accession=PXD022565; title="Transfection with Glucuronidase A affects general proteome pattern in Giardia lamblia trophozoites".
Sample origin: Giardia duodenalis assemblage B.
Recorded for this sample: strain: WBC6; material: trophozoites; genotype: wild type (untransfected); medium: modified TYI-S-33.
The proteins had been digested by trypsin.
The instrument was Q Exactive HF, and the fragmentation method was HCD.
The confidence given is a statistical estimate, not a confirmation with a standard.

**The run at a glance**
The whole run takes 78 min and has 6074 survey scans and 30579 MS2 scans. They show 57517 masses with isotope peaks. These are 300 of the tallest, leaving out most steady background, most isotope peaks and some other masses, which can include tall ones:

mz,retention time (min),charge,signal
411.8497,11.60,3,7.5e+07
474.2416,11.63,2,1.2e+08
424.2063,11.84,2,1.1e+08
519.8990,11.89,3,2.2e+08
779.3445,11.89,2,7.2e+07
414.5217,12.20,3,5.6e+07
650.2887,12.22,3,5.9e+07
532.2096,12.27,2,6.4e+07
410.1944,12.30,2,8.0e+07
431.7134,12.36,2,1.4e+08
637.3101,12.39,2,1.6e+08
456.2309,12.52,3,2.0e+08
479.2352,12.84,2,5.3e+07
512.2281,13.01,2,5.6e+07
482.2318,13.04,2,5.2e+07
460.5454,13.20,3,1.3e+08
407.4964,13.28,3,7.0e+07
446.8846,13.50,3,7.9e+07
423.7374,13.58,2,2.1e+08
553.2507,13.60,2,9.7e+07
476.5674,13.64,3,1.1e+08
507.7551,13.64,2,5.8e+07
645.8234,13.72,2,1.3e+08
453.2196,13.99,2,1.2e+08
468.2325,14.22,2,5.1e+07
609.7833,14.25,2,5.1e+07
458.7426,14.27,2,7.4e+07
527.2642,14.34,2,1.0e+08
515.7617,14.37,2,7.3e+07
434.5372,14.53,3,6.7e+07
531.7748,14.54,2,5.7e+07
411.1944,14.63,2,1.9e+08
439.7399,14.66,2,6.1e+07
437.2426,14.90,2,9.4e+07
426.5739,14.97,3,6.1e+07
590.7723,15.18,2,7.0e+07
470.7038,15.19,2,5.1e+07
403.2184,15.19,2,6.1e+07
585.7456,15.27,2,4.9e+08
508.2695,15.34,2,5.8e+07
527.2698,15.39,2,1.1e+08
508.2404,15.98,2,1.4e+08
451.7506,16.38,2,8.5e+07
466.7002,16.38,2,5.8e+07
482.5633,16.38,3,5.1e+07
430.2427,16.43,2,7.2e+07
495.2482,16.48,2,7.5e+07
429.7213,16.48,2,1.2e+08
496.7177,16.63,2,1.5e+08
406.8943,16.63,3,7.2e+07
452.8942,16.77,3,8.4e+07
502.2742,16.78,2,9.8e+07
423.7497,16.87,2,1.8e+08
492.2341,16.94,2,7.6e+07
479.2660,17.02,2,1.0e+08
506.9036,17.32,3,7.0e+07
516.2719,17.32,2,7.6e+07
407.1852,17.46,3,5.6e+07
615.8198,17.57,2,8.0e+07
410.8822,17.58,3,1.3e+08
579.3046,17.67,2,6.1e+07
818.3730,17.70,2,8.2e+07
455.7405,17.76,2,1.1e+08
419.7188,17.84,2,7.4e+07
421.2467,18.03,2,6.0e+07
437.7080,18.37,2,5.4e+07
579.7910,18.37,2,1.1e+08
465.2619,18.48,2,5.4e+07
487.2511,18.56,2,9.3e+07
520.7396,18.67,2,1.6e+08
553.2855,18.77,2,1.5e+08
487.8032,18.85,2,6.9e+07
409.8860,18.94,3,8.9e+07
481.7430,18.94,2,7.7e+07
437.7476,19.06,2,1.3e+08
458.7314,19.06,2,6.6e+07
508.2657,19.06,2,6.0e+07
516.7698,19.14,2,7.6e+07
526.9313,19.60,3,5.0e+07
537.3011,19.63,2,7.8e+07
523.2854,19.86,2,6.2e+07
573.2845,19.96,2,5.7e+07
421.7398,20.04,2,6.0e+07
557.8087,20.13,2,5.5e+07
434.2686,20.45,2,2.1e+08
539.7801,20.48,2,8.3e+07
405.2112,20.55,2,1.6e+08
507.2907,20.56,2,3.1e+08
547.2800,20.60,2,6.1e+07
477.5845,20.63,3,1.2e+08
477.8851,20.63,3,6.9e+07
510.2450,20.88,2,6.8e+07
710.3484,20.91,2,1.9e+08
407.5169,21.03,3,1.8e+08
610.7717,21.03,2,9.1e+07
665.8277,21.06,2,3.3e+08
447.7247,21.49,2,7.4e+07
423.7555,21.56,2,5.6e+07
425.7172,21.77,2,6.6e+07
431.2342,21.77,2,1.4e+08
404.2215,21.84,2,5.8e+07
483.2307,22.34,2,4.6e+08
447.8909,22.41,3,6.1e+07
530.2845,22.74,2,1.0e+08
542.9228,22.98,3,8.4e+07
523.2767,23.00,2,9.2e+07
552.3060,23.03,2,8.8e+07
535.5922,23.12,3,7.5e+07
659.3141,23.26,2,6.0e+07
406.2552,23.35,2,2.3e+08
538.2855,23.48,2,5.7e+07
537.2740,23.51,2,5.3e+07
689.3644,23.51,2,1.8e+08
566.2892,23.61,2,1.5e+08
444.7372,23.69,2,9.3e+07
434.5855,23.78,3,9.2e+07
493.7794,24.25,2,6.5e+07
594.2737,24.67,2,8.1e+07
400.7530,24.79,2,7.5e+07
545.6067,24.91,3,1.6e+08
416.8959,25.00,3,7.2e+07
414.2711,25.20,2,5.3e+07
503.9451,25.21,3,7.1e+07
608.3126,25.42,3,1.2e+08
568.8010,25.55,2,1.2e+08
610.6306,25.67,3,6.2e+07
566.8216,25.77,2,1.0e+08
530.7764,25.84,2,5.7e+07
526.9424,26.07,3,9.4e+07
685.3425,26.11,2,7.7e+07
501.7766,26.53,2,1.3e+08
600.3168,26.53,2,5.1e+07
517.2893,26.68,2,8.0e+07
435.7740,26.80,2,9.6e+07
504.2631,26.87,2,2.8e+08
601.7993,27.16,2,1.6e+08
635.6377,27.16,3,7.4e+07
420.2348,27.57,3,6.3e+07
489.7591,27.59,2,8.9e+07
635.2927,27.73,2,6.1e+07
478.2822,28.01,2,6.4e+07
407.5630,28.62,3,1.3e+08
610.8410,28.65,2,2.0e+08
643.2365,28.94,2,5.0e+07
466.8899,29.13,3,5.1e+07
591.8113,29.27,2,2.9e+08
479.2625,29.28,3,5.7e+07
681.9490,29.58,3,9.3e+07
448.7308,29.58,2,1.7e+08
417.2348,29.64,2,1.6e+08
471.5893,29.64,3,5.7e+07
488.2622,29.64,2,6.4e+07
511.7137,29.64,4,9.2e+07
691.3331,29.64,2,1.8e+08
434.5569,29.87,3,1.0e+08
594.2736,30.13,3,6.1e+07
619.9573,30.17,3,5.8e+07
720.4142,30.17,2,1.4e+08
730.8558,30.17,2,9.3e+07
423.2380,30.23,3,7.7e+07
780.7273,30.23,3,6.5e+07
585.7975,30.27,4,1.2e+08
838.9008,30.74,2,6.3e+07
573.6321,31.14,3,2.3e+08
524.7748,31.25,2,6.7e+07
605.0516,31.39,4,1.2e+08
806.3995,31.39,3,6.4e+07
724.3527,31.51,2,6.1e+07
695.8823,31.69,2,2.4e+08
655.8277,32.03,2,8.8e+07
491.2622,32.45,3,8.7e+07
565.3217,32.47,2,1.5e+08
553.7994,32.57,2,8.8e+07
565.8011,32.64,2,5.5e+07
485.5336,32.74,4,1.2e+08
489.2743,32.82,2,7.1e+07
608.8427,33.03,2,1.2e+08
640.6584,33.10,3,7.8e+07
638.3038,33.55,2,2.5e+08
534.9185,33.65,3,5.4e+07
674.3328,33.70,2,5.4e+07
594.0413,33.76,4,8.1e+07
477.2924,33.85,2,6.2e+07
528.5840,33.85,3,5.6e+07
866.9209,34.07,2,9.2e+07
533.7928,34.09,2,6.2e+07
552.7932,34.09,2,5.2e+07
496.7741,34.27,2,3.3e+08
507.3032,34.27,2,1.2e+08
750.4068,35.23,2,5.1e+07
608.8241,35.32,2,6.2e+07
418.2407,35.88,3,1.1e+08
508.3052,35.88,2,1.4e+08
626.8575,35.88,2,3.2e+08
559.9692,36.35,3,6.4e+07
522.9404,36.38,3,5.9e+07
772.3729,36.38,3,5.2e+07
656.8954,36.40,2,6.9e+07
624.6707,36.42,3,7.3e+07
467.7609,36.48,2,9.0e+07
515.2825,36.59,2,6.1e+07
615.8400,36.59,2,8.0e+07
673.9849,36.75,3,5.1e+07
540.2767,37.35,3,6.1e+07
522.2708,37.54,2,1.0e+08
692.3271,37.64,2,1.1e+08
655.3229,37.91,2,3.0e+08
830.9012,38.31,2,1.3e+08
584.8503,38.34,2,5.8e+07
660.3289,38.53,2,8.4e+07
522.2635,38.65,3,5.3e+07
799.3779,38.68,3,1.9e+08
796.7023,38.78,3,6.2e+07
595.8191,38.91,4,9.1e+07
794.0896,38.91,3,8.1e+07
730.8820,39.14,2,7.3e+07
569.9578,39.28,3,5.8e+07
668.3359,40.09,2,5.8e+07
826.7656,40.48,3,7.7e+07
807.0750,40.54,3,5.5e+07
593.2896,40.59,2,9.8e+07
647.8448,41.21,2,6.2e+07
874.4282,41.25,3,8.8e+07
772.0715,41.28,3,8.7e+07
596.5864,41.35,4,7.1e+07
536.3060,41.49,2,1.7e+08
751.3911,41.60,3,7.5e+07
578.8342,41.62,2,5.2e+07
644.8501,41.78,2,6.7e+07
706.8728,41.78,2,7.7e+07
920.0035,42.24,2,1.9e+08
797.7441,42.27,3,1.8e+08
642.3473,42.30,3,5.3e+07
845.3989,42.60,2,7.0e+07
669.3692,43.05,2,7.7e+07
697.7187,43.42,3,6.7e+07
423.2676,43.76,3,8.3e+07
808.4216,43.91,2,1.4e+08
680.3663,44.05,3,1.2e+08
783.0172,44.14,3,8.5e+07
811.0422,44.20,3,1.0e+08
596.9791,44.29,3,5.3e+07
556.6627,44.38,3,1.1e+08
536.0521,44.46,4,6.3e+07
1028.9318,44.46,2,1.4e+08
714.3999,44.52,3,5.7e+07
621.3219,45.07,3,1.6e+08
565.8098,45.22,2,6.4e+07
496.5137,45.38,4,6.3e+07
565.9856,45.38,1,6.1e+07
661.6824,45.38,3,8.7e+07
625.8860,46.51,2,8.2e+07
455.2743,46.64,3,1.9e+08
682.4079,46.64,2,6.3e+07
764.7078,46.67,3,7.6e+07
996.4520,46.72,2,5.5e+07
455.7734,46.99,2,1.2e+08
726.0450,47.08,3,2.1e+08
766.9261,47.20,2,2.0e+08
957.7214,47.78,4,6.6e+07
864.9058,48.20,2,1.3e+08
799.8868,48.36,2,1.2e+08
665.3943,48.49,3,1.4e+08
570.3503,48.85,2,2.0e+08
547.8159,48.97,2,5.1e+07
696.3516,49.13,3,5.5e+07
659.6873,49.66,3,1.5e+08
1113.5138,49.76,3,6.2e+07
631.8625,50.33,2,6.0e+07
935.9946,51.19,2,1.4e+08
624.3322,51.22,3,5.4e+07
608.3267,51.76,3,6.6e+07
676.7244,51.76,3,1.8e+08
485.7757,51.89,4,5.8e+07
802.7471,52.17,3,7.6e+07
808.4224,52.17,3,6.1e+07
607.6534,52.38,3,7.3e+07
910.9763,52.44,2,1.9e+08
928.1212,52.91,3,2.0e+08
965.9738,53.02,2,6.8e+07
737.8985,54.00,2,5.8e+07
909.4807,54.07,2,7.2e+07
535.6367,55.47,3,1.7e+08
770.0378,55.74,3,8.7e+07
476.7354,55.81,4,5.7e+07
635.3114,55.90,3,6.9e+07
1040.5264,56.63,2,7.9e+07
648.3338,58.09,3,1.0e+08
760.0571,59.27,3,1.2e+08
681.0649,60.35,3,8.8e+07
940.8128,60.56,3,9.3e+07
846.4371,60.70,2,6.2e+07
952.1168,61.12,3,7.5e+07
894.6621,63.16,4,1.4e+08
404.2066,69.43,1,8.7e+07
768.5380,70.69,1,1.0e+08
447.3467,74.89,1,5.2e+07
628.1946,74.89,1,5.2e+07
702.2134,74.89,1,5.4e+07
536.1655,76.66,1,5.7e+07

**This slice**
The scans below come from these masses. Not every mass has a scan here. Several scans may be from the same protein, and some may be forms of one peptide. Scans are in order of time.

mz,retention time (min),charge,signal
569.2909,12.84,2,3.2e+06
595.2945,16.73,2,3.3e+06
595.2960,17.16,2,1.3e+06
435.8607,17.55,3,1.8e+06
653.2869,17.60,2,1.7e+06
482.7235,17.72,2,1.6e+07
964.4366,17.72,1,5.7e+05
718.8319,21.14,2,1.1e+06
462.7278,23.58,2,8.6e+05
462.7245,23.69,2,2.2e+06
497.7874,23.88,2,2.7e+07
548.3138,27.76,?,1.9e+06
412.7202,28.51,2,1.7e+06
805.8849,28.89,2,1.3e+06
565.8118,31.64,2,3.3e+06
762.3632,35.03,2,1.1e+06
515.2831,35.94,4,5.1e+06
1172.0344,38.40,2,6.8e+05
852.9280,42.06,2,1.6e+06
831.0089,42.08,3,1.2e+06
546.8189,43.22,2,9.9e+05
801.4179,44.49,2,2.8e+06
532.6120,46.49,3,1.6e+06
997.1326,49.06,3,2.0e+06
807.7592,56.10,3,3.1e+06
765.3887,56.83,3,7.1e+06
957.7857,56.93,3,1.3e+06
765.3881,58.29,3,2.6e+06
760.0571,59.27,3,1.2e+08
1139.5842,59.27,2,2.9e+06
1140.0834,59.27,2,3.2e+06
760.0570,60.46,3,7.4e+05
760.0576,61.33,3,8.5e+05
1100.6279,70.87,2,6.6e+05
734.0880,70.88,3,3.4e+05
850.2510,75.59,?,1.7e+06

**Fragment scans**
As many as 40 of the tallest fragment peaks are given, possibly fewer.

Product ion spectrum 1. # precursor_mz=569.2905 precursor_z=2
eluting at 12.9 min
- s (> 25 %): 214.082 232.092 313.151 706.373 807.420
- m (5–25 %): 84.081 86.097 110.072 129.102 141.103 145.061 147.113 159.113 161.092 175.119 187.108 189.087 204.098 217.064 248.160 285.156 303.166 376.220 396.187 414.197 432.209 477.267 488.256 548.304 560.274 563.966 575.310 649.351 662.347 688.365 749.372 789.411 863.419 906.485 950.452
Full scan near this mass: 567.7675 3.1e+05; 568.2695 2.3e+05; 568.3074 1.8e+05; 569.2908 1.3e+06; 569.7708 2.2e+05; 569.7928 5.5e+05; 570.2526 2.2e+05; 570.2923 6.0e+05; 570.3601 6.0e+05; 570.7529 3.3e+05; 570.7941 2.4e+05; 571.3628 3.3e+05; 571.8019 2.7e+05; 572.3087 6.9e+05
Candidate: SGSVTGTATGATK
Estimated confidence: 0.99
Peak annotations: y9 at 807.42, y8 at 706.37, b3 at 232.09, b3-H2O at 214.08, b4-H2O at 313.15, y1-H2O at 129.10, internal-SV-CO at 159.11, b2 at 145.06, y6 at 548.30, y4 at 376.22, y9-H2O at 789.41, y5 at 477.27, y7 at 649.35, imm. K-NH3 at 84.08, y2 at 248.16, y10 at 906.49, internal-SV at 187.11, y8-H2O at 688.37, y11-H2O++ at 488.26, y1 at 147.11, b5 at 432.21, a3 at 204.10, b5-H2O at 414.20

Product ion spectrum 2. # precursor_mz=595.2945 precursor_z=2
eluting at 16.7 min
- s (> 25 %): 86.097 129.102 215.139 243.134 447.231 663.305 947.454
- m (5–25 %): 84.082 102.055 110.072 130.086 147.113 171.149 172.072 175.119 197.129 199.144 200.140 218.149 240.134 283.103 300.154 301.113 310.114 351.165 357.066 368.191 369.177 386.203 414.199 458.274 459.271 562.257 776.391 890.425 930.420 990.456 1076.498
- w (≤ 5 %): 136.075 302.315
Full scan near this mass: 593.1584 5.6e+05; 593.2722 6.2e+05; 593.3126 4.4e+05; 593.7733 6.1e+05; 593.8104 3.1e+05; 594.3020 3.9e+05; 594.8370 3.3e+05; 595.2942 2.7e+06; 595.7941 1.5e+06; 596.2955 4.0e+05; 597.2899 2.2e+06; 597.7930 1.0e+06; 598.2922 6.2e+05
Candidate: IEGNITDTNGR
Estimated confidence: 0.70
Alternatives: LEGNITDTNGR (0.30)
The I/L forms fit the peaks equally well.
Peak annotations, taking the likeliest candidate: imm. L/I at 86.10, y6 at 663.31, y9 at 947.45, a2 at 215.14, b2 at 243.13, y4 at 447.23, y5 at 562.26, b4 at 414.20, y7 at 776.39, y1 at 175.12, y10 at 1076.50, internal-EGN at 301.11, a4 at 386.20, y8 at 890.43, internal-EGN-H2O at 283.10, imm. E at 102.06, b3 at 300.15, internal-GN at 172.07, y9-NH3 at 930.42

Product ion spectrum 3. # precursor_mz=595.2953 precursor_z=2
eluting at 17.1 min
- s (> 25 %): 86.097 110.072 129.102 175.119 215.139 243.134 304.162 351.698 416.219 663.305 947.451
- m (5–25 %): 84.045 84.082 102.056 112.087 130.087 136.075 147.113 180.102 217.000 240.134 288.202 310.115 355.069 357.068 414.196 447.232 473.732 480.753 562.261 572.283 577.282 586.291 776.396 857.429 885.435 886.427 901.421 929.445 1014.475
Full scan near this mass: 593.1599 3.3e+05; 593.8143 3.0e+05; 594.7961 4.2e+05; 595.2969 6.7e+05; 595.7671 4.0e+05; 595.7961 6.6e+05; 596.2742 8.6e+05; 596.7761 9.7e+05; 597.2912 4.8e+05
Candidate: IEGNITDTNGR
Estimated confidence: 0.70
Alternatives: LEGNITDTNGR (0.30)
The I/L forms fit the peaks equally well.
Peak annotations, taking the likeliest candidate: imm. L/I at 86.10, y1 at 175.12, a2 at 215.14, y6 at 663.31, b2 at 243.13, y9 at 947.45, imm. E at 102.06, precursor-H2O++ at 586.29, y4 at 447.23, y9-H2O at 929.45, y5 at 562.26, imm. R-NH3 at 112.09, y7 at 776.40, imm. E-H2O at 84.05, b4 at 414.20

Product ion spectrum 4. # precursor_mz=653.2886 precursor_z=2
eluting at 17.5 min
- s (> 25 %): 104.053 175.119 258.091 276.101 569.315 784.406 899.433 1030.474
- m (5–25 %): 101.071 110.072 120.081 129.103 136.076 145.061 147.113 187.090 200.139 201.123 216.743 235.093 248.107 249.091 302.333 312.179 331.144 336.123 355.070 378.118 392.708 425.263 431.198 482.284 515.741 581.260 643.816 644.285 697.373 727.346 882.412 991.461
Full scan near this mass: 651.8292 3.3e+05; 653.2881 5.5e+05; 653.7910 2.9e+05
Candidate: GSMMDSQSGLHR
Estimated confidence: 0.99
Peak annotations: imm. M at 104.05, y8 at 899.43, b3-H2O at 258.09, y7 at 784.41, y1 at 175.12, y5 at 569.32, y9 at 1030.47, b3 at 276.10, imm. H at 110.07, y2 at 312.18, y6 at 697.37, y4 at 482.28, y9++ at 515.74, y10++ at 581.26, internal-MMD at 378.12, precursor-H2O++ at 644.29, imm. Q at 101.07, y8-NH3 at 882.41, b2 at 145.06, y7++ at 392.71, a3 at 248.11, y3 at 425.26

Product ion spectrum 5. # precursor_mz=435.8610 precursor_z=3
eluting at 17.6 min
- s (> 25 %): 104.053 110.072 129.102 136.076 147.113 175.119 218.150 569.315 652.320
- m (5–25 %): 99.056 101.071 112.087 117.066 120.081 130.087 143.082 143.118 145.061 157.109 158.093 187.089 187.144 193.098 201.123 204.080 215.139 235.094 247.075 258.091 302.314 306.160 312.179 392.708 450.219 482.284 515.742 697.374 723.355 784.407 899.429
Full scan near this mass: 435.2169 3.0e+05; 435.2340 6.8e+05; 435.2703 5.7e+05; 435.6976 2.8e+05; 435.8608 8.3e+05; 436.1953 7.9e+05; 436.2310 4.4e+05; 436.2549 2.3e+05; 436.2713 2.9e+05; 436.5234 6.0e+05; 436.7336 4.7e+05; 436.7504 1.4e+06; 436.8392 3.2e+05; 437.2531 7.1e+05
The same neutral mass as scan 4, at another charge and at about the same time. Shared peaks include that scan's y2, y4, y5, y6, y7, y7++, y8 and y9++.
Candidate: GSMMDSQSGLHR
Estimated confidence: 0.99
Peak annotations: imm. M at 104.05, y1 at 175.12, imm. H at 110.07, y5 at 569.32, a2 at 117.07, y8 at 899.43, y4 at 482.28, b2 at 145.06, y7 at 784.41, y8++ at 450.22, imm. Q at 101.07, y2 at 312.18, b3-H2O at 258.09, internal-MD at 247.08, y9++ at 515.74, y7++ at 392.71, y6 at 697.37, imm. R-NH3 at 112.09, y1-NH3 at 158.09, y1-H2O at 157.11

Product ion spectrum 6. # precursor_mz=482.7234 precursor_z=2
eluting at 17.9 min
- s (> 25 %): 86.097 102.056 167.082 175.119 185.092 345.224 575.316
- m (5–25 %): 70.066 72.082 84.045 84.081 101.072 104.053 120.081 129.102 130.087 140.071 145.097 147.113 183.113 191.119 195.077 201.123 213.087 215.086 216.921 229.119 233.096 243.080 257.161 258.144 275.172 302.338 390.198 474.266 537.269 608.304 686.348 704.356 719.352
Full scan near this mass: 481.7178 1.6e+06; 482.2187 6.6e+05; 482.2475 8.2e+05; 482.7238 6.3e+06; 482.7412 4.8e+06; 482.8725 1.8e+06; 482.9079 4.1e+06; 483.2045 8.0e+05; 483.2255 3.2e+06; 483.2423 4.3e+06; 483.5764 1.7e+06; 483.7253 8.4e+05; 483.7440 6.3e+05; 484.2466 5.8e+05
Candidate: EMETEGLR
Estimated confidence: 0.99
Peak annotations: imm. L/I at 86.10, a1 at 102.06, y5 at 575.32, y3 at 345.22, y1 at 175.12, y6 at 704.36, imm. E-H2O at 84.05, a2 at 233.10, y4 at 474.27, y6-H2O at 686.35, b2-H2O at 243.08, imm. M at 104.05

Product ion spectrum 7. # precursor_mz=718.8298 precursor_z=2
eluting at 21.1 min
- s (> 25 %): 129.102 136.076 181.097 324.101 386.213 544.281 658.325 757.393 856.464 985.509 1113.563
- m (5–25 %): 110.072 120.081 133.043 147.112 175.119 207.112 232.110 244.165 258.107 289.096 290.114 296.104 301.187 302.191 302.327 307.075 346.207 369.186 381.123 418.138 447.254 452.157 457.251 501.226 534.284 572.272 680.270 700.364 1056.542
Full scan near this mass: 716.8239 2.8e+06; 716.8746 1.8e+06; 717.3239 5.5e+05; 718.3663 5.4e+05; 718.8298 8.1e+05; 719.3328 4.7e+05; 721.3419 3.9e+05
Candidate: YC[Carbamidomethyl]GAEVVNSAPNR
Estimated confidence: 0.99
Peak annotations: y11 at 1113.56, imm. Y at 136.08, y7 at 757.39, y8 at 856.46, y6 at 658.33, y9 at 985.51, b2 at 324.10, y3 at 386.21, y5 at 544.28, b3 at 381.12, internal-C[Carbamidomethyl]GA at 289.10, y1 at 175.12, y4 at 457.25, y10 at 1056.54, internal-C[Carbamidomethyl]GAE at 418.14, imm. C(cam) at 133.04, a2 at 296.10, b4 at 452.16, y3-NH3 at 369.19, internal-GAE at 258.11, b6 at 680.27

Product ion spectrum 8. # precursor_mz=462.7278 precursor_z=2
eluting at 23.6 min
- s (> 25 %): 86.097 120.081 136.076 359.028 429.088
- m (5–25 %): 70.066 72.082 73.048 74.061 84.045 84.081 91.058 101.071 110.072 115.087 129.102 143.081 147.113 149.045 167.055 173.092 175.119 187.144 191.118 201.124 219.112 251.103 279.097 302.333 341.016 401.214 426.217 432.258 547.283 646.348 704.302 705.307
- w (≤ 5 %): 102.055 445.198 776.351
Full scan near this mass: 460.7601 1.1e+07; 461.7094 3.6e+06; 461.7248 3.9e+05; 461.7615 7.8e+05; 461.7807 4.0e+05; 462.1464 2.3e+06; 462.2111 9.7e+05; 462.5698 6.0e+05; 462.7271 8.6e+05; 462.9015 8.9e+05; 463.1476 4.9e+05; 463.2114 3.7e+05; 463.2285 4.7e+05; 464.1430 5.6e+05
Candidate: YDVDSLGR
Estimated confidence: 0.90
Peak annotations: imm. L/I at 86.10, imm. Y at 136.08, y1 at 175.12, imm. V at 72.08, y6 at 646.35, b2 at 279.10, y5 at 547.28, a2 at 251.10, y4 at 432.26

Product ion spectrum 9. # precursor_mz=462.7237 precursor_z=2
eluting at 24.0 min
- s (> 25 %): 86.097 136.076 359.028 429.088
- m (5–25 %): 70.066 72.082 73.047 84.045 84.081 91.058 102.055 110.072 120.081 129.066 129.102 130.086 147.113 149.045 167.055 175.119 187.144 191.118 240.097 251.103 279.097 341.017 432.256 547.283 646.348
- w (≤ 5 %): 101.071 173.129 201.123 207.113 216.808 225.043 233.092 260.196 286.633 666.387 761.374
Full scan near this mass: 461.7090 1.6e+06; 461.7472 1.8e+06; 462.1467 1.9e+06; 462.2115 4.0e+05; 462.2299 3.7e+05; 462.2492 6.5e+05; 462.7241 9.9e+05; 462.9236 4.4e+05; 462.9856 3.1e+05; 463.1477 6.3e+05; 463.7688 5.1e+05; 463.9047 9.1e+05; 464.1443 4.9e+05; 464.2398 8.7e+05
The same precursor as scan 8 and at about the same time. Shared peaks include that scan's b2, y1, y4, y5 and y6.
Candidate: YDVDSLGR
Estimated confidence: 0.99
Peak annotations: imm. L/I at 86.10, imm. Y at 136.08, imm. V at 72.08, y6 at 646.35, y4 at 432.26, y1 at 175.12, b2 at 279.10, y5 at 547.28, a2 at 251.10, y7 at 761.37

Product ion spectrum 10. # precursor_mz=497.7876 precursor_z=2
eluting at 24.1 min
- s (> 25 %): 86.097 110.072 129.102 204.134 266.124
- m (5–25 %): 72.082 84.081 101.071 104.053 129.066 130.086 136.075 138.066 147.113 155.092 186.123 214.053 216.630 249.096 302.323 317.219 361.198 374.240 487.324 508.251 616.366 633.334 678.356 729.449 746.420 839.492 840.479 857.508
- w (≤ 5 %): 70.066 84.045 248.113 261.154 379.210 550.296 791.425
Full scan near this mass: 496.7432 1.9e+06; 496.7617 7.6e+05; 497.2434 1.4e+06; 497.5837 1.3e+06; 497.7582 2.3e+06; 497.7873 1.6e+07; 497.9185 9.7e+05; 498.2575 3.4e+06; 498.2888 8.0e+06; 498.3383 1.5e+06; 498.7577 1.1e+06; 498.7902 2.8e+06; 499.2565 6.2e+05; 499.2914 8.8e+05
Candidate: HQIELGLGK
Estimated confidence: 0.99
Peak annotations: imm. H at 110.07, imm. L/I at 86.10, y2 at 204.13, y1-H2O at 129.10, b2 at 266.12, imm. K-NH3 at 84.08, y1 at 147.11, y7 at 729.45, b2-NH3 at 249.10, y1-NH3 at 130.09, b6 at 678.36, y2-H2O at 186.12, y4 at 374.24, imm. Q at 101.07, y8 at 857.51, y5 at 487.32, y6 at 616.37, b4 at 508.25, y3 at 317.22, y8-NH3 at 840.48, b3-H2O at 361.20, y8-H2O at 839.49, b3 at 379.21, b2-H2O at 248.11, imm. E-H2O at 84.05

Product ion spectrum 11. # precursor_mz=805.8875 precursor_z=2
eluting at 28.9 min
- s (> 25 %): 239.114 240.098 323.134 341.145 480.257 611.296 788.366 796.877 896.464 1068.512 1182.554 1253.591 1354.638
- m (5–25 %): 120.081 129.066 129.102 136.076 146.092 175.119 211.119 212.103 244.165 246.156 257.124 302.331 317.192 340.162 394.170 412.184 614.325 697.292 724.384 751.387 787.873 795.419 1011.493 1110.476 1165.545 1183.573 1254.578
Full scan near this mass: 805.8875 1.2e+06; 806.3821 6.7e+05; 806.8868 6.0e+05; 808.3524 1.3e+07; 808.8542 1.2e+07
Candidate: QQTANGDTALMYAAR
Estimated confidence: 0.90
Peak annotations: precursor-H2O++ at 796.88, y13 at 1354.64, y10 at 1068.51, y11 at 1182.55, y8 at 896.46, b3-NH3 at 341.15, b2-NH3 at 240.10, y12 at 1253.59, y4 at 480.26, b2-H2O at 239.11, y5 at 611.30, y6 at 724.38, b2 at 257.12, y3 at 317.19, y1 at 175.12, y7 at 795.42, b3-H2O at 340.16, y9 at 1011.49, y2 at 246.16, b4-NH3 at 412.18, imm. Y at 136.08, b7-H2O at 697.29

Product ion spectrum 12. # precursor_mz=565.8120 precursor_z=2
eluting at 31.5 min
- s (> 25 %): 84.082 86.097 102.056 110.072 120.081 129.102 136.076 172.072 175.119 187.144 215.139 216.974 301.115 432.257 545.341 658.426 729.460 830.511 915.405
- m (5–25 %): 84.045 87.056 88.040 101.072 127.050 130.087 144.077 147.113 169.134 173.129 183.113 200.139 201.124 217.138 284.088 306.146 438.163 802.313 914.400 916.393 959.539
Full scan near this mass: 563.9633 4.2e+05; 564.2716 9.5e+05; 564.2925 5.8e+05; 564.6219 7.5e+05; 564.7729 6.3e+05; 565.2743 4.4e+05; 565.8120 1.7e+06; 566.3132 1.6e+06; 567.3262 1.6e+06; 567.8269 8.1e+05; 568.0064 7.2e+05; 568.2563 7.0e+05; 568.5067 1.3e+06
Candidate: NGETALISAVR
Estimated confidence: 0.99
Peak annotations: imm. L/I at 86.10, y8 at 830.51, y6 at 658.43, y5 at 545.34, b2 at 172.07, y4 at 432.26, y7 at 729.46, y1 at 175.12, b3 at 301.12, imm. E at 102.06, imm. E-H2O at 84.05, internal-IS-CO at 173.13, b3-NH3 at 284.09, internal-IS at 201.12, internal-IS-H2O at 183.11, a2 at 144.08, a1 at 87.06

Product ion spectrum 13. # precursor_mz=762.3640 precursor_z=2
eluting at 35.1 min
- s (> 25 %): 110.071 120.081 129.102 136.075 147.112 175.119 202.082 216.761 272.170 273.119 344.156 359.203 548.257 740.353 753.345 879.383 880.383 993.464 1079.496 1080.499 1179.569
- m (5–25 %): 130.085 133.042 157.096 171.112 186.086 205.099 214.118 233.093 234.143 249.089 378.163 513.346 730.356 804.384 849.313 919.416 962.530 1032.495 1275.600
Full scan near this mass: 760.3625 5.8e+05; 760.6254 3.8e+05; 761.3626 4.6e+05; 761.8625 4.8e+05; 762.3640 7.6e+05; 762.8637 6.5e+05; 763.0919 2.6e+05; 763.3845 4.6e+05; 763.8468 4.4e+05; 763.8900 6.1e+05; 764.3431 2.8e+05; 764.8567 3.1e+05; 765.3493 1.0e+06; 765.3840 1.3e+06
Candidate: SNAAVSIFEEDPSR via the M+2 peak
Estimated confidence: 0.99
Peak annotations: y9 13C at 1080.50, y3 at 359.20, b3 at 273.12, b2 at 202.08, b4 at 344.16, y1 at 175.12, y7 13C at 880.38, y9 at 1079.50, imm. F at 120.08, y7 at 879.38

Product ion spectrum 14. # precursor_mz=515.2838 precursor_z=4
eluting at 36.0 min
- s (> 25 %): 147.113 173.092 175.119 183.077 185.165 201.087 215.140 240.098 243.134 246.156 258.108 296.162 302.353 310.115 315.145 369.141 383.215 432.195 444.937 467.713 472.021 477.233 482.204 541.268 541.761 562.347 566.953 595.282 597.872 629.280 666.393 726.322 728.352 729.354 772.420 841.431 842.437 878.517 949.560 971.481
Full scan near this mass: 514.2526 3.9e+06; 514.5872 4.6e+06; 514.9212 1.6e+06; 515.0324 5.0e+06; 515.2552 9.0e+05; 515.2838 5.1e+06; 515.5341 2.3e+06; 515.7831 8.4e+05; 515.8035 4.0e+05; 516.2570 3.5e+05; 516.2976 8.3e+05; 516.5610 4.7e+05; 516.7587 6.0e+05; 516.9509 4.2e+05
Candidate: DGHTALMHAVLNNRPALVK via the M+1 peak
Estimated confidence: 0.90
Peak annotations: y1 at 147.11, b6 at 595.28, b8++ at 432.20, b9++ at 467.71, b16+++ at 566.95, y11++ at 597.87, y12++ at 666.39, b7 at 726.32, y17++++ at 472.02, b3 at 310.12, b5 at 482.20, y10++ at 562.35

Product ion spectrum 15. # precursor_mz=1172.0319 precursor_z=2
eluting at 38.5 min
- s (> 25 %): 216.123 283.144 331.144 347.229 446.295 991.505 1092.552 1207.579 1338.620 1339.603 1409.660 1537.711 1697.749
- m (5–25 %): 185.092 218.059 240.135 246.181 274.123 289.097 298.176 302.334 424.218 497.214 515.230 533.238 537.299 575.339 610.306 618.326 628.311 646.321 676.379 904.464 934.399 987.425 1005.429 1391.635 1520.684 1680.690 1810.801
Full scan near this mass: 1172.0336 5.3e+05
Candidate: TTLGC[Carbamidomethyl]IC[Carbamidomethyl]QAMDTSNNTEVTVK
Estimated confidence: 0.99
Peak annotations: y12 at 1338.62, y15 at 1697.75, y13 at 1409.66, y11 at 1207.58, y3 at 347.23, y10 at 1092.55, y9 at 991.51, y4 at 446.30, internal-LGC[Carbamidomethyl] at 331.14, y14 at 1537.71, b3-H2O at 298.18, y14-NH3 at 1520.68, b5-H2O at 515.23, y2 at 246.18, y8 at 904.46, b6-H2O at 628.31, y5 at 575.34, internal-GC[Carbamidomethyl] at 218.06, y18-H2O++ at 1005.43, b6 at 646.32, internal-C[Carbamidomethyl]Q at 289.10, internal-C[Carbamidomethyl]I at 274.12, y13-H2O at 1391.64, b5 at 533.24, a6 at 618.33, b2-H2O at 185.09, y6 at 676.38

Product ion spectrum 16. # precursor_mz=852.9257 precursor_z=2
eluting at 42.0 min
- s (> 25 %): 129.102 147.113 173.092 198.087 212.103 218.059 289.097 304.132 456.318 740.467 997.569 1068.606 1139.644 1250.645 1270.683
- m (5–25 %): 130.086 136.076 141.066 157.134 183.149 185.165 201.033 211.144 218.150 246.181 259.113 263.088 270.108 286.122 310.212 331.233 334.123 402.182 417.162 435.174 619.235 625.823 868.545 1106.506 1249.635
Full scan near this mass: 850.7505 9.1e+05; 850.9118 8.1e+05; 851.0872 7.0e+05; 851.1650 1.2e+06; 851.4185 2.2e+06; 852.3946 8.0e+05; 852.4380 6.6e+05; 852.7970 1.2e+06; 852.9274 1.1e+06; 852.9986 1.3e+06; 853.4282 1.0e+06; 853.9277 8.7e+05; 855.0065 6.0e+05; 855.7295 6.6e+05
Candidate: TAMMMAAEQGNLPLVK
Estimated confidence: 0.99
Peak annotations: y4 at 456.32, b3 at 304.13, y1-H2O at 129.10, y11 at 1139.64, y10 at 1068.61, b2 at 173.09, y1 at 147.11, y9 at 997.57, y12 at 1270.68, y7 at 740.47, y1-NH3 at 130.09, internal-LP at 211.14, b4 at 435.17, y2 at 246.18, internal-MM at 263.09, internal-LP-CO at 183.15, b4-H2O at 417.16, b6-H2O at 619.24, internal-PLV at 310.21, internal-AMM at 334.12, b3-H2O at 286.12

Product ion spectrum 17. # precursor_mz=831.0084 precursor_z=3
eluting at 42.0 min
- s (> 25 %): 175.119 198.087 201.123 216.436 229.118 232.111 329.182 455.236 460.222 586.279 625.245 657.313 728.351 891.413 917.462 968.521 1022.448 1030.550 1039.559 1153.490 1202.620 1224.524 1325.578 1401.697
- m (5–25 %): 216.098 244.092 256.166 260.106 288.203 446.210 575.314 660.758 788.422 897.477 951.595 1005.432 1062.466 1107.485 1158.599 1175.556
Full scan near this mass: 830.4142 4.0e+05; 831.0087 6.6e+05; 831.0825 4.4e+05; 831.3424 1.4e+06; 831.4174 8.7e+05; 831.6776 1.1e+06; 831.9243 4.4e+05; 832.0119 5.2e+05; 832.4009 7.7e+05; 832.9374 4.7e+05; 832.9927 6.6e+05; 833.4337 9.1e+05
Candidate: VEGGMQDNDGYTAMMYAAMNGHK
Estimated confidence: 0.90
Peak annotations: y8 at 891.41, y7 at 728.35, y9 at 1022.45, a2 at 201.12, y6 at 657.31, b2 at 229.12, y10 at 1153.49, internal-MQ-CO at 232.11, y11 at 1224.52, y5 at 586.28, y12 at 1325.58, y4 at 455.24, internal-QD at 244.09, internal-MQ at 260.11, internal-QD-CO at 216.10, y9-NH3 at 1005.43, y8++ at 446.21

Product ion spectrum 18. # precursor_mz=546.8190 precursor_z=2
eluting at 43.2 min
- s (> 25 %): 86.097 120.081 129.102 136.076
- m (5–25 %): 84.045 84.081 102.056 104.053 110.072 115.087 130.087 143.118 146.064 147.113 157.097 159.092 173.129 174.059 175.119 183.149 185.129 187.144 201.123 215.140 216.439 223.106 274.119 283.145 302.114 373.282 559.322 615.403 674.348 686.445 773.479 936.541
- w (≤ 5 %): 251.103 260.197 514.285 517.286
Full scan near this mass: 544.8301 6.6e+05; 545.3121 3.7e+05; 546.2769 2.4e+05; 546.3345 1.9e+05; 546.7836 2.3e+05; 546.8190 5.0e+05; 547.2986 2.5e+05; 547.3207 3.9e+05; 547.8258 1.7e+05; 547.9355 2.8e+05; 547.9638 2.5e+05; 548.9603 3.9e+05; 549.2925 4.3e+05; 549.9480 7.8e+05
Candidate: GVYSAIELLK
Estimated confidence: 0.99
Peak annotations: imm. L/I at 86.10, imm. Y at 136.08, a2 at 129.10, y1 at 147.11, imm. K-NH3 at 84.08, y7 at 773.48, b2 at 157.10, y1-NH3 at 130.09, y6 at 686.45, imm. E-H2O at 84.05, y8 at 936.54, imm. E at 102.06, internal-YS-CO at 223.11, y5 at 615.40, y3 at 373.28, internal-AI at 185.13, internal-YS at 251.10, y2 at 260.20

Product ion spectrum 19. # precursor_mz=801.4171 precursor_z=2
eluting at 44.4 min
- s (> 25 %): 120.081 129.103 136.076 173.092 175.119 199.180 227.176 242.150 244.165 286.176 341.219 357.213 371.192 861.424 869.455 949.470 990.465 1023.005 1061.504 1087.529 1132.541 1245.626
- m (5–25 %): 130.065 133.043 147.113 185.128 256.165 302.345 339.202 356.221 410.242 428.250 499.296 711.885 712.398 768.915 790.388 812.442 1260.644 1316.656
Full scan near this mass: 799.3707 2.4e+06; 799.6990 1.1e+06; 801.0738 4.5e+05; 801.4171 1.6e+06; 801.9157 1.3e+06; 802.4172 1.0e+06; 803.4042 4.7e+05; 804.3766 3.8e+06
Candidate: TALALAAEANAVEAMR
Estimated confidence: 0.99
Peak annotations: y11 at 1132.54, y10 at 1061.50, y8 at 861.42, y9 at 990.47, b3 at 286.18, b4 at 357.21, y12 at 1245.63, y1 at 175.12, b2 at 173.09, internal-AVEA at 371.19, b4-H2O at 339.20, y13 at 1316.66, internal-AL at 185.13, y7 at 790.39, internal-ALA at 256.17

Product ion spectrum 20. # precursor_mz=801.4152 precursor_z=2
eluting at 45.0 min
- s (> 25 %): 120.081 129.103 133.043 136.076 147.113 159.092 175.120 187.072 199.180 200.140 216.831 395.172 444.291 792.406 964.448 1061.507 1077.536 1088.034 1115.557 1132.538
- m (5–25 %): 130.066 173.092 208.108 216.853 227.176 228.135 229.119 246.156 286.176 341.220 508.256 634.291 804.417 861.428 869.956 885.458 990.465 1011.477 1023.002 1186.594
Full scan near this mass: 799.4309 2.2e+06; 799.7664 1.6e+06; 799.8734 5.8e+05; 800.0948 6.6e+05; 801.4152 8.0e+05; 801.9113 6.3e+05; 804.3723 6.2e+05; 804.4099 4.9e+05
The same precursor as scan 19. The peaks in common include that scan's b2, b3, y1, y8, y9, y10 and y11.
Candidate: TALALAAEANAVEAMR
Estimated confidence: 0.90
Peak annotations: precursor-H2O++ at 792.41, y1 at 175.12, y11 at 1132.54, y10 at 1061.51, y9 at 990.47, y8 at 861.43, b3 at 286.18, b2 at 173.09

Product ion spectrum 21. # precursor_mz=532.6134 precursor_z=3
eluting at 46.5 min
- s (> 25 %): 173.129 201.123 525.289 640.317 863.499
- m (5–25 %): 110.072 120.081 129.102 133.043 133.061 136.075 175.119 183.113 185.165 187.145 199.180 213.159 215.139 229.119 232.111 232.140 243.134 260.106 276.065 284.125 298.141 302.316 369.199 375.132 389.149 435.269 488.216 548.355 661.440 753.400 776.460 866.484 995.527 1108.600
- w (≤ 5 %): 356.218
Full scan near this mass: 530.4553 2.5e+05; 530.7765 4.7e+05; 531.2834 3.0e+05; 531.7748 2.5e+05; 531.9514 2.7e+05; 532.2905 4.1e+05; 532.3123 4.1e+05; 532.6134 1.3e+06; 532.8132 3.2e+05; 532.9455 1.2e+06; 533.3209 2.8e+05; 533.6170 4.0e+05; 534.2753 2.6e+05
Candidate: IDC[Carbamidomethyl]VIELLDGVHGR
Estimated confidence: 0.99
Peak annotations: a2 at 201.12, y5 at 525.29, y6 at 640.32, y7 at 753.40, y9 at 995.53, y1 at 175.12, y8 at 866.48, b2 at 229.12, imm. C(cam) at 133.04, y2 at 232.14, y3 at 369.20, imm. H at 110.07, internal-DC[Carbamidomethyl]V at 375.13, b3 at 389.15, b4 at 488.22, internal-IEL at 356.22
Probably co-isolated: TVSDLLLFR (2+, m/z 532.31): y3 at 435.27, y4 at 548.36, y5 at 661.44, y7 at 863.50

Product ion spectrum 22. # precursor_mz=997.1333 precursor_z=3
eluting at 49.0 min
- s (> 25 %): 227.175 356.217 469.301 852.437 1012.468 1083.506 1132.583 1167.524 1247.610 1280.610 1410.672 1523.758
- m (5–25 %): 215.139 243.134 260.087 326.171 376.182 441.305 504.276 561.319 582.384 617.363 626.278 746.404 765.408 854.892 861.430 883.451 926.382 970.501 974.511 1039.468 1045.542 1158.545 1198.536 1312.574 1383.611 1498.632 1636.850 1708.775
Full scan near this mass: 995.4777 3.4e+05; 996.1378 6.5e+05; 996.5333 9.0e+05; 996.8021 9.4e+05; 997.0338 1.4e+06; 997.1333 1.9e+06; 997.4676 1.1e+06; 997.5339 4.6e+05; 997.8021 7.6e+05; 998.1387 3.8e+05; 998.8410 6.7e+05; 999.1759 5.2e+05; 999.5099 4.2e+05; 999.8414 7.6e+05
Candidate: SGDVAETEHIQIPLDANDAC[Carbamidomethyl]SGFC[Carbamidomethyl]LIR via the M+1 peak
Estimated confidence: 0.99
Peak annotations: b12 at 1280.61, b11 at 1167.52, y8 at 1012.47, y7 at 852.44, y9 at 1083.51, internal-PLD at 326.17, b3 at 260.09, y15++ at 854.89, y6 at 765.41, y10 at 1198.54, internal-PLDAND at 626.28, y15 at 1708.78, b10 at 1039.47, y11 at 1312.57, y13 at 1498.63, y12 at 1383.61, b9 at 926.38, y4 at 561.32

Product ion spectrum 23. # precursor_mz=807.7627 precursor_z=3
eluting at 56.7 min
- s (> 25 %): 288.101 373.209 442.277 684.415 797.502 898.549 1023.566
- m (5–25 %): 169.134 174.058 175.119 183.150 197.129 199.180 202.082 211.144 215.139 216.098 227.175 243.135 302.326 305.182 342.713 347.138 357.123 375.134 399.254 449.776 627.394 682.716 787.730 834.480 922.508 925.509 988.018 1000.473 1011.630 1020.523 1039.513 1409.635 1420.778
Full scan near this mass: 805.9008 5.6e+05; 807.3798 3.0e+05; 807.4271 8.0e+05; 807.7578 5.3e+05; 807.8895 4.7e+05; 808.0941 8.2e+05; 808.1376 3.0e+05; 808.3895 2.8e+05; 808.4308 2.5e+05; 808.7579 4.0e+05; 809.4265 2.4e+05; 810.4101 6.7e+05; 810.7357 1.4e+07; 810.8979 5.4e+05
Candidate: LLAPLETGIFNNDGETALMIASK via the M+3 peak
Estimated confidence: 0.60
Peak annotations: b2 at 227.18, a2 at 199.18, y8 at 834.48, y10 at 1020.52, y3 at 305.18

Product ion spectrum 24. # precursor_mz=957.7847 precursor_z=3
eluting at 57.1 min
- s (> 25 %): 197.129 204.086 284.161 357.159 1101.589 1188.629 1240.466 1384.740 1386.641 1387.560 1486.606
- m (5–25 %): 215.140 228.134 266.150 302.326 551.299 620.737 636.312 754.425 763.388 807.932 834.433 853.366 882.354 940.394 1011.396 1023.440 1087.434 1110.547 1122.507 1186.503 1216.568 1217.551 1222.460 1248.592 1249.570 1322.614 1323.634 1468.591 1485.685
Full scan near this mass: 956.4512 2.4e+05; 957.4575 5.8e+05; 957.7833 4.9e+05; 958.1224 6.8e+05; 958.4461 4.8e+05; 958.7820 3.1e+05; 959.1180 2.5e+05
Candidate: unknown

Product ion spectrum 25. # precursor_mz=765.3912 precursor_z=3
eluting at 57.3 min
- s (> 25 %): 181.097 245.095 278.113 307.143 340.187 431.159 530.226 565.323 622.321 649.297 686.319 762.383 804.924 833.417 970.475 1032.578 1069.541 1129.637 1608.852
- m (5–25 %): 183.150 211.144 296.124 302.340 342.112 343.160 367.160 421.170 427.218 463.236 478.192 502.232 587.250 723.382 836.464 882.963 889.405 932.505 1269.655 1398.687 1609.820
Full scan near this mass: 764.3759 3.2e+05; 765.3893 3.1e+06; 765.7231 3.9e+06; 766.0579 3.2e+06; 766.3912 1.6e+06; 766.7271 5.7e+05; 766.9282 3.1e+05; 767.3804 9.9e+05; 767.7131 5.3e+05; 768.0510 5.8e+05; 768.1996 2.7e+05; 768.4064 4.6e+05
Candidate: M[Oxidation]PDAVGVPIESIVHAIGEGVC[Carbamidomethyl]K
Estimated confidence: 0.99
Peak annotations: y15++ at 804.92, y9 at 970.48, y2 at 307.14, b4 at 431.16, y8 at 833.42, y6 at 649.30, y10 at 1069.54, y15 at 1608.85, b7 at 686.32, b2 at 245.10, b2-CH4SO at 181.10, internal-PIE at 340.19, y7 at 762.38, b5 at 530.23, b7-CH4SO at 622.32, b3-H2O at 342.11, internal-PI at 211.14, y17++ at 882.96, y4 at 463.24, internal-PI-CO at 183.15, b6 at 587.25, internal-PIES at 427.22, internal-DAVG at 343.16, y13 at 1398.69, b4-CH4SO at 367.16, a5 at 502.23, y18++ at 932.51, b3-CH4SO at 296.12, y12 at 1269.66

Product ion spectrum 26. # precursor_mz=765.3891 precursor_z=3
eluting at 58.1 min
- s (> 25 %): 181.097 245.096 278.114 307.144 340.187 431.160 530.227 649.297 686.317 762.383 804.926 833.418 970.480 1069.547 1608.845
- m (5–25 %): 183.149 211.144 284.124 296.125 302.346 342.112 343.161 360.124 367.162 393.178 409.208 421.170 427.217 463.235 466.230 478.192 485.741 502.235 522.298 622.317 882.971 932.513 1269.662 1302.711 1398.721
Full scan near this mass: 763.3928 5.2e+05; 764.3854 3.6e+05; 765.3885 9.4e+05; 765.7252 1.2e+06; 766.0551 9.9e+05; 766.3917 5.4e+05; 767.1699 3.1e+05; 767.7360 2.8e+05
The same precursor as scan 25. Recurring here: scan 25's y8, y9, y10, y12, y15, y15++, y17++ and y18++.
Candidate: M[Oxidation]PDAVGVPIESIVHAIGEGVC[Carbamidomethyl]K
Estimated confidence: 0.99
Peak annotations: y15++ at 804.93, y9 at 970.48, y2 at 307.14, b4 at 431.16, y6 at 649.30, y8 at 833.42, y10 at 1069.55, b2 at 245.10, b7 at 686.32, y7 at 762.38, internal-PIE at 340.19, b2-CH4SO at 181.10, b5 at 530.23, y15 at 1608.85, y17++ at 882.97, y4 at 463.24, internal-PDA at 284.12, internal-PI-CO at 183.15, b3-H2O at 342.11, b3 at 360.12, y9++ at 485.74, b7-CH4SO at 622.32, internal-PI at 211.14, internal-DAVG at 343.16, b3-CH4SO at 296.13, y12 at 1269.66, internal-PIES at 427.22, b4-CH4SO at 367.16, a5 at 502.24, b5-CH4SO at 466.23, y18++ at 932.51, y13 at 1398.72

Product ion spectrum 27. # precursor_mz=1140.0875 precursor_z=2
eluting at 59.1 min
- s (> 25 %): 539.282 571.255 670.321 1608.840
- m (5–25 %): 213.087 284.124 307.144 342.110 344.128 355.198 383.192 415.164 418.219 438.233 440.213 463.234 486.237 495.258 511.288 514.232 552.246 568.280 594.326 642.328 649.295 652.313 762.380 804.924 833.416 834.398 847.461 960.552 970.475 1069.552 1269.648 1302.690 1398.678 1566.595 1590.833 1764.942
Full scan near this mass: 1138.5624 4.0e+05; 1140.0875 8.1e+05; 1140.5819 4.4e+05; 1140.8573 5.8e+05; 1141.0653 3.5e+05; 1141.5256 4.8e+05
Candidate: MPDAVGVPIESIVHAIGEGVC[Carbamidomethyl]K via the M+1 peak
Estimated confidence: 0.99
Peak annotations: y15 at 1608.84, b7 at 670.32, internal-PDAVGV at 539.28, b6 at 571.26, internal-PDAV at 383.19, internal-PDA at 284.12, b4 at 415.16, a7 at 642.33, y9 at 970.48, y6 at 649.30, y17 at 1764.94, a5 at 486.24, b5 at 514.23, y8 at 833.42, y2 at 307.14, internal-PDAVG at 440.21, y10 at 1069.55, b3 at 344.13, y15++ at 804.92, y15-H2O at 1590.83, y7 at 762.38, internal-PD at 213.09, b7-H2O at 652.31, y4 at 463.23

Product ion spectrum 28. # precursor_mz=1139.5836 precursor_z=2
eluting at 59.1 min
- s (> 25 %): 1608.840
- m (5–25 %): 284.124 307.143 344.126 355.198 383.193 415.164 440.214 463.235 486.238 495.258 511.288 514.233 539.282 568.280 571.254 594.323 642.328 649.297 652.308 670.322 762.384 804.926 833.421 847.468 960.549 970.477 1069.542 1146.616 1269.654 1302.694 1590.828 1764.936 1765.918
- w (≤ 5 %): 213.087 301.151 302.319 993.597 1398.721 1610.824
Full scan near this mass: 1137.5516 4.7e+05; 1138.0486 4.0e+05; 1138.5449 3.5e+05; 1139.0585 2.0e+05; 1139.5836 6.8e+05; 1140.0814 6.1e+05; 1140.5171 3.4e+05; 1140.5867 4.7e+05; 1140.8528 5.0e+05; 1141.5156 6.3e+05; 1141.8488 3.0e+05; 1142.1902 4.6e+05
Relative to scan 26, this peptide measures about 15.99 Da lighter. The peaks in common include that scan's y7, y8, y9, y10, y12, y13, y15 and y15++. Shifted by that mass: scan 26's b3 to 344.13, b4 to 415.16, b5 to 514.23, b7 to 670.32.
Candidate: MPDAVGVPIESIVHAIGEGVC[Carbamidomethyl]K
Estimated confidence: 0.99
Peak annotations: y15 at 1608.84, b7 at 670.32, b6 at 571.25, internal-PDAVGV at 539.28, a7 at 642.33, internal-PDAV at 383.19, y17 at 1764.94, y9 at 970.48, internal-PDA at 284.12, y6 at 649.30, b4 at 415.16, b5 at 514.23, a5 at 486.24, y2 at 307.14, y15++ at 804.93, y8 at 833.42, b3 at 344.13, y10 at 1069.54, internal-PDAVG at 440.21, y4 at 463.24, b7-H2O at 652.31, y12 at 1269.65, y7 at 762.38, y15-H2O at 1590.83, internal-PD at 213.09, y13 at 1398.72

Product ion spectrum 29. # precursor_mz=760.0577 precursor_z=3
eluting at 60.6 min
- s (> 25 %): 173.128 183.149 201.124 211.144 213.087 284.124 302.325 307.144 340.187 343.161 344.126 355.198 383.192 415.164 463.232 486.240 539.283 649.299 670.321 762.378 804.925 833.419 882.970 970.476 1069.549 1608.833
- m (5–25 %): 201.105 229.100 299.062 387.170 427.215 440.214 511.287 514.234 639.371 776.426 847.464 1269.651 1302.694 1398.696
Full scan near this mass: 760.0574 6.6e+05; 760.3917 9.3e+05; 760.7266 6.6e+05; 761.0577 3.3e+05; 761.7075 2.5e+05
The same neutral mass as scan 28, in a different charge state, but 2 min later. The peaks in common include scan 28's y7, y8, y9, y10, y12, y13, y15 and y15++.
Candidate: MPDAVGVPIESIVHAIGEGVC[Carbamidomethyl]K
Estimated confidence: 0.99
Peak annotations: internal-PDA at 284.12, y15++ at 804.93, y2 at 307.14, y9 at 970.48, b4 at 415.16, internal-SI-CO at 173.13, internal-PD at 213.09, y8 at 833.42, internal-PDAV at 383.19, y6 at 649.30, b3 at 344.13, a5 at 486.24, y10 at 1069.55, y15 at 1608.83, internal-PIE at 340.19, y7 at 762.38, internal-PI-CO at 183.15, b7 at 670.32, internal-SI at 201.12, internal-PDAVGV at 539.28, internal-PI at 211.14, internal-DAVG at 343.16, y17++ at 882.97, y4 at 463.23, b5 at 514.23, y13 at 1398.70, internal-PIES at 427.22, a4 at 387.17, internal-PDAVG at 440.21, a2 at 201.11, y12 at 1269.65, internal-PIESIV at 639.37, b2 at 229.10

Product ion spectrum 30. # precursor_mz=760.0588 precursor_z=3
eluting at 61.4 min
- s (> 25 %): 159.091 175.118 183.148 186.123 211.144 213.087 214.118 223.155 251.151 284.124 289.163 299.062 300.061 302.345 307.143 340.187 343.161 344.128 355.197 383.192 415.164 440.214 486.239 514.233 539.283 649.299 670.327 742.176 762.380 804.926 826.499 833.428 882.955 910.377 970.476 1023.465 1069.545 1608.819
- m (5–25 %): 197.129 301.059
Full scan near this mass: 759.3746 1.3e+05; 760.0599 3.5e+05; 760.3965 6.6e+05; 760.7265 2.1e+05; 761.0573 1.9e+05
The same neutral mass as scan 28, in a different charge state, but 2 min later. Shared peaks include that scan's b5, b7, y2, y6, y7, y9, y10 and y15++.
Candidate: MPDAVGVPIESIVHAIGEGVC[Carbamidomethyl]K
Estimated confidence: 0.90
Peak annotations: y15++ at 804.93, internal-PDA at 284.12, y2 at 307.14, y9 at 970.48, internal-PDAV at 383.19, y10 at 1069.55, b4 at 415.16, internal-PIE at 340.19, y7 at 762.38, y6 at 649.30, b3 at 344.13, a5 at 486.24, internal-DAVG at 343.16, internal-PDAVG at 440.21, b7 at 670.33, b5 at 514.23, internal-PDAVGV at 539.28

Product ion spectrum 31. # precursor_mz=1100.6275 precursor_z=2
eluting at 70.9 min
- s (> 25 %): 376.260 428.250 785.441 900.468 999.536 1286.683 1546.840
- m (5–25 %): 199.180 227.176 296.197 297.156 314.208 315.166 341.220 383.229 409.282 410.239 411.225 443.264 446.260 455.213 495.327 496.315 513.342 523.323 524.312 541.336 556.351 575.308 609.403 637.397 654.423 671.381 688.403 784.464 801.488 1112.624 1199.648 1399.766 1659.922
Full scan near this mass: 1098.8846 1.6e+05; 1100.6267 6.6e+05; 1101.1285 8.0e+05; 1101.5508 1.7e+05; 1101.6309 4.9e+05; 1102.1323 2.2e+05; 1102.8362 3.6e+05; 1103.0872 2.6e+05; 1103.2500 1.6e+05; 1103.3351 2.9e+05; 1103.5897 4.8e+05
Candidate: LLNSLIFLSSLVDPLEDLAK
Estimated confidence: 0.99
Peak annotations: y7 at 785.44, y12 at 1286.68, y14 at 1546.84, y8 at 900.47, b4 at 428.25, y9 at 999.54, y11 at 1199.65, b5 at 541.34, y13 at 1399.77, b4-H2O at 410.24, y15 at 1659.92, internal-LNS at 315.17, b5-H2O at 523.32, b2 at 227.18, y10 at 1112.62, internal-DPLE at 455.21, a5 at 513.34, y5 at 575.31, b4-NH3 at 411.23, y4 at 446.26, b5-NH3 at 524.31, b7-NH3 at 784.46, internal-LNS-H2O at 297.16, a2 at 199.18, b7 at 801.49, b3 at 341.22, b6 at 654.42, y3-NH3 at 314.21, b6-NH3 at 637.40

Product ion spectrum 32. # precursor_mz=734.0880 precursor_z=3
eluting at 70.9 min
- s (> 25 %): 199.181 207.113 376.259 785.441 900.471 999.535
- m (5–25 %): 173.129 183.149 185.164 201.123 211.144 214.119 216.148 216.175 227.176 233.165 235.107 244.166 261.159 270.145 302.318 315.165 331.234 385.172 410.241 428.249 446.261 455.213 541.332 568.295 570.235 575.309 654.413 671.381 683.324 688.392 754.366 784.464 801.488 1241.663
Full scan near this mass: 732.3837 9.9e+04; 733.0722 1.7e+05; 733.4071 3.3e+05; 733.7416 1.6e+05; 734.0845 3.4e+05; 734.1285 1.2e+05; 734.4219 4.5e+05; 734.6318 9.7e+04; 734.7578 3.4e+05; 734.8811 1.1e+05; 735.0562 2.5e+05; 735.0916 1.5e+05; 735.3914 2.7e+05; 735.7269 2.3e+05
The same neutral mass as scan 31, in a different charge state and at about the same time. Recurring here: that scan's b5, b6, b7, y4, y5, y7, y8 and y9.
Candidate: LLNSLIFLSSLVDPLEDLAK
Estimated confidence: 0.99
Peak annotations: y7 at 785.44, y8 at 900.47, y9 at 999.54, a2 at 199.18, b7 at 801.49, b7-NH3 at 784.46, b2 at 227.18, internal-DPLE at 455.21, internal-IF at 261.16, internal-IF-CO at 233.17, b4 at 428.25, internal-LNS at 315.17, b5 at 541.33, y2-NH3 at 201.12, internal-PL-CO at 183.15, y6 at 688.39, b6 at 654.41, y5 at 575.31, y4 at 446.26, internal-PL at 211.14, b4-H2O at 410.24, y3 at 331.23, internal-PLEDL at 568.30

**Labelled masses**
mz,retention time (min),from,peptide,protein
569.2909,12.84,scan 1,SGSVTGTATGATK,-
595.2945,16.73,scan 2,IEGNITDTNGR (I or L uncertain),Protein 21.1 (A0A132NYP3)
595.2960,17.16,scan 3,IEGNITDTNGR (I or L uncertain),Protein 21.1 (A0A132NYP3)
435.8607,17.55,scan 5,GSMMDSQSGLHR,Protein 21.1 (A0A132NYP3)
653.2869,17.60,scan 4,GSMMDSQSGLHR,Protein 21.1 (A0A132NYP3)
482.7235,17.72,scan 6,EMETEGLR,-
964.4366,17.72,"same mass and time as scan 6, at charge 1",EMETEGLR,-
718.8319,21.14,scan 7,YC[Carbamidomethyl]GAEVVNSAPNR,Clathrin-like protein (A0A132NVJ2)
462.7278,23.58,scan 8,YDVDSLGR,Protein 21.1 (A0A132NYP3)
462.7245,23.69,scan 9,YDVDSLGR,Protein 21.1 (A0A132NYP3)
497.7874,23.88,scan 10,HQIELGLGK,-
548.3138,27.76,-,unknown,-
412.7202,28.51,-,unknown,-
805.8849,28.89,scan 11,QQTANGDTALMYAAR,Protein 21.1 (A0A132NYP3)
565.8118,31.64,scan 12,NGETALISAVR,Protein 21.1 (A0A132NYP3)
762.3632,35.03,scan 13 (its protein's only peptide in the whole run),SNAAVSIFEEDPSR via the M+2 peak,IFT complex B (A0A132NNV8) (rests on one peptide)
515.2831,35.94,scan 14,DGHTALMHAVLNNRPALVK via the M+1 peak,Protein 21.1 (A0A132NYP3)
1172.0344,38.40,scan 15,TTLGC[Carbamidomethyl]IC[Carbamidomethyl]QAMDTSNNTEVTVK,-
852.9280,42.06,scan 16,TAMMMAAEQGNLPLVK,Protein 21.1 (A0A132NYP3)
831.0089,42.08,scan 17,VEGGMQDNDGYTAMMYAAMNGHK,Protein 21.1 (A0A132NYP3)
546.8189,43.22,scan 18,GVYSAIELLK,Clathrin-like protein (A0A132NVJ2)
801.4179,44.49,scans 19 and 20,TALALAAEANAVEAMR,Protein 21.1 (A0A132NYP3)
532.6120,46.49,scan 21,IDC[Carbamidomethyl]VIELLDGVHGR,-
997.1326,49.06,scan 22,SGDVAETEHIQIPLDANDAC[Carbamidomethyl]SGFC[Carbamidomethyl]LIR via the M+1 peak,-
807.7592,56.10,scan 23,LLAPLETGIFNNDGETALMIASK via the M+3 peak (uncertain),"Protein 21.1 (A0A132NYP3), if the peptide is right"
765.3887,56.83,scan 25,M[Oxidation]PDAVGVPIESIVHAIGEGVC[Carbamidomethyl]K,-
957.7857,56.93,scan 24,unknown,-
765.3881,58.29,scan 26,M[Oxidation]PDAVGVPIESIVHAIGEGVC[Carbamidomethyl]K,-
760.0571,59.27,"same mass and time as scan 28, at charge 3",MPDAVGVPIESIVHAIGEGVC[Carbamidomethyl]K,-
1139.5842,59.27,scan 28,MPDAVGVPIESIVHAIGEGVC[Carbamidomethyl]K,-
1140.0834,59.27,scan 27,MPDAVGVPIESIVHAIGEGVC[Carbamidomethyl]K via the M+1 peak,-
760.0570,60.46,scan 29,MPDAVGVPIESIVHAIGEGVC[Carbamidomethyl]K,-
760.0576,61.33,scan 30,MPDAVGVPIESIVHAIGEGVC[Carbamidomethyl]K,-
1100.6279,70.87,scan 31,LLNSLIFLSSLVDPLEDLAK,-
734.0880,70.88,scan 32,LLNSLIFLSSLVDPLEDLAK,-
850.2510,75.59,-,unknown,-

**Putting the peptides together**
- Scans 2, 3, 4, 5, 8, 9, 11, 12, 14, 16, 17, 19 and 20: 9 peptides of Protein 21.1 (QR46_0812, A0A132NYP3). These scans cover residues 121-144, 425-436, 919-933, 954-964, 985-1003, 1051-1066, 1071-1093 and 1102-1112 of its 1164 residues. Scan 23 may belong here too.
- Scans 7 and 18: 2 peptides of Clathrin-like protein (QR46_1917, A0A132NVJ2). These scans cover residues 366-378 and 1161-1170 of its 1961 residues.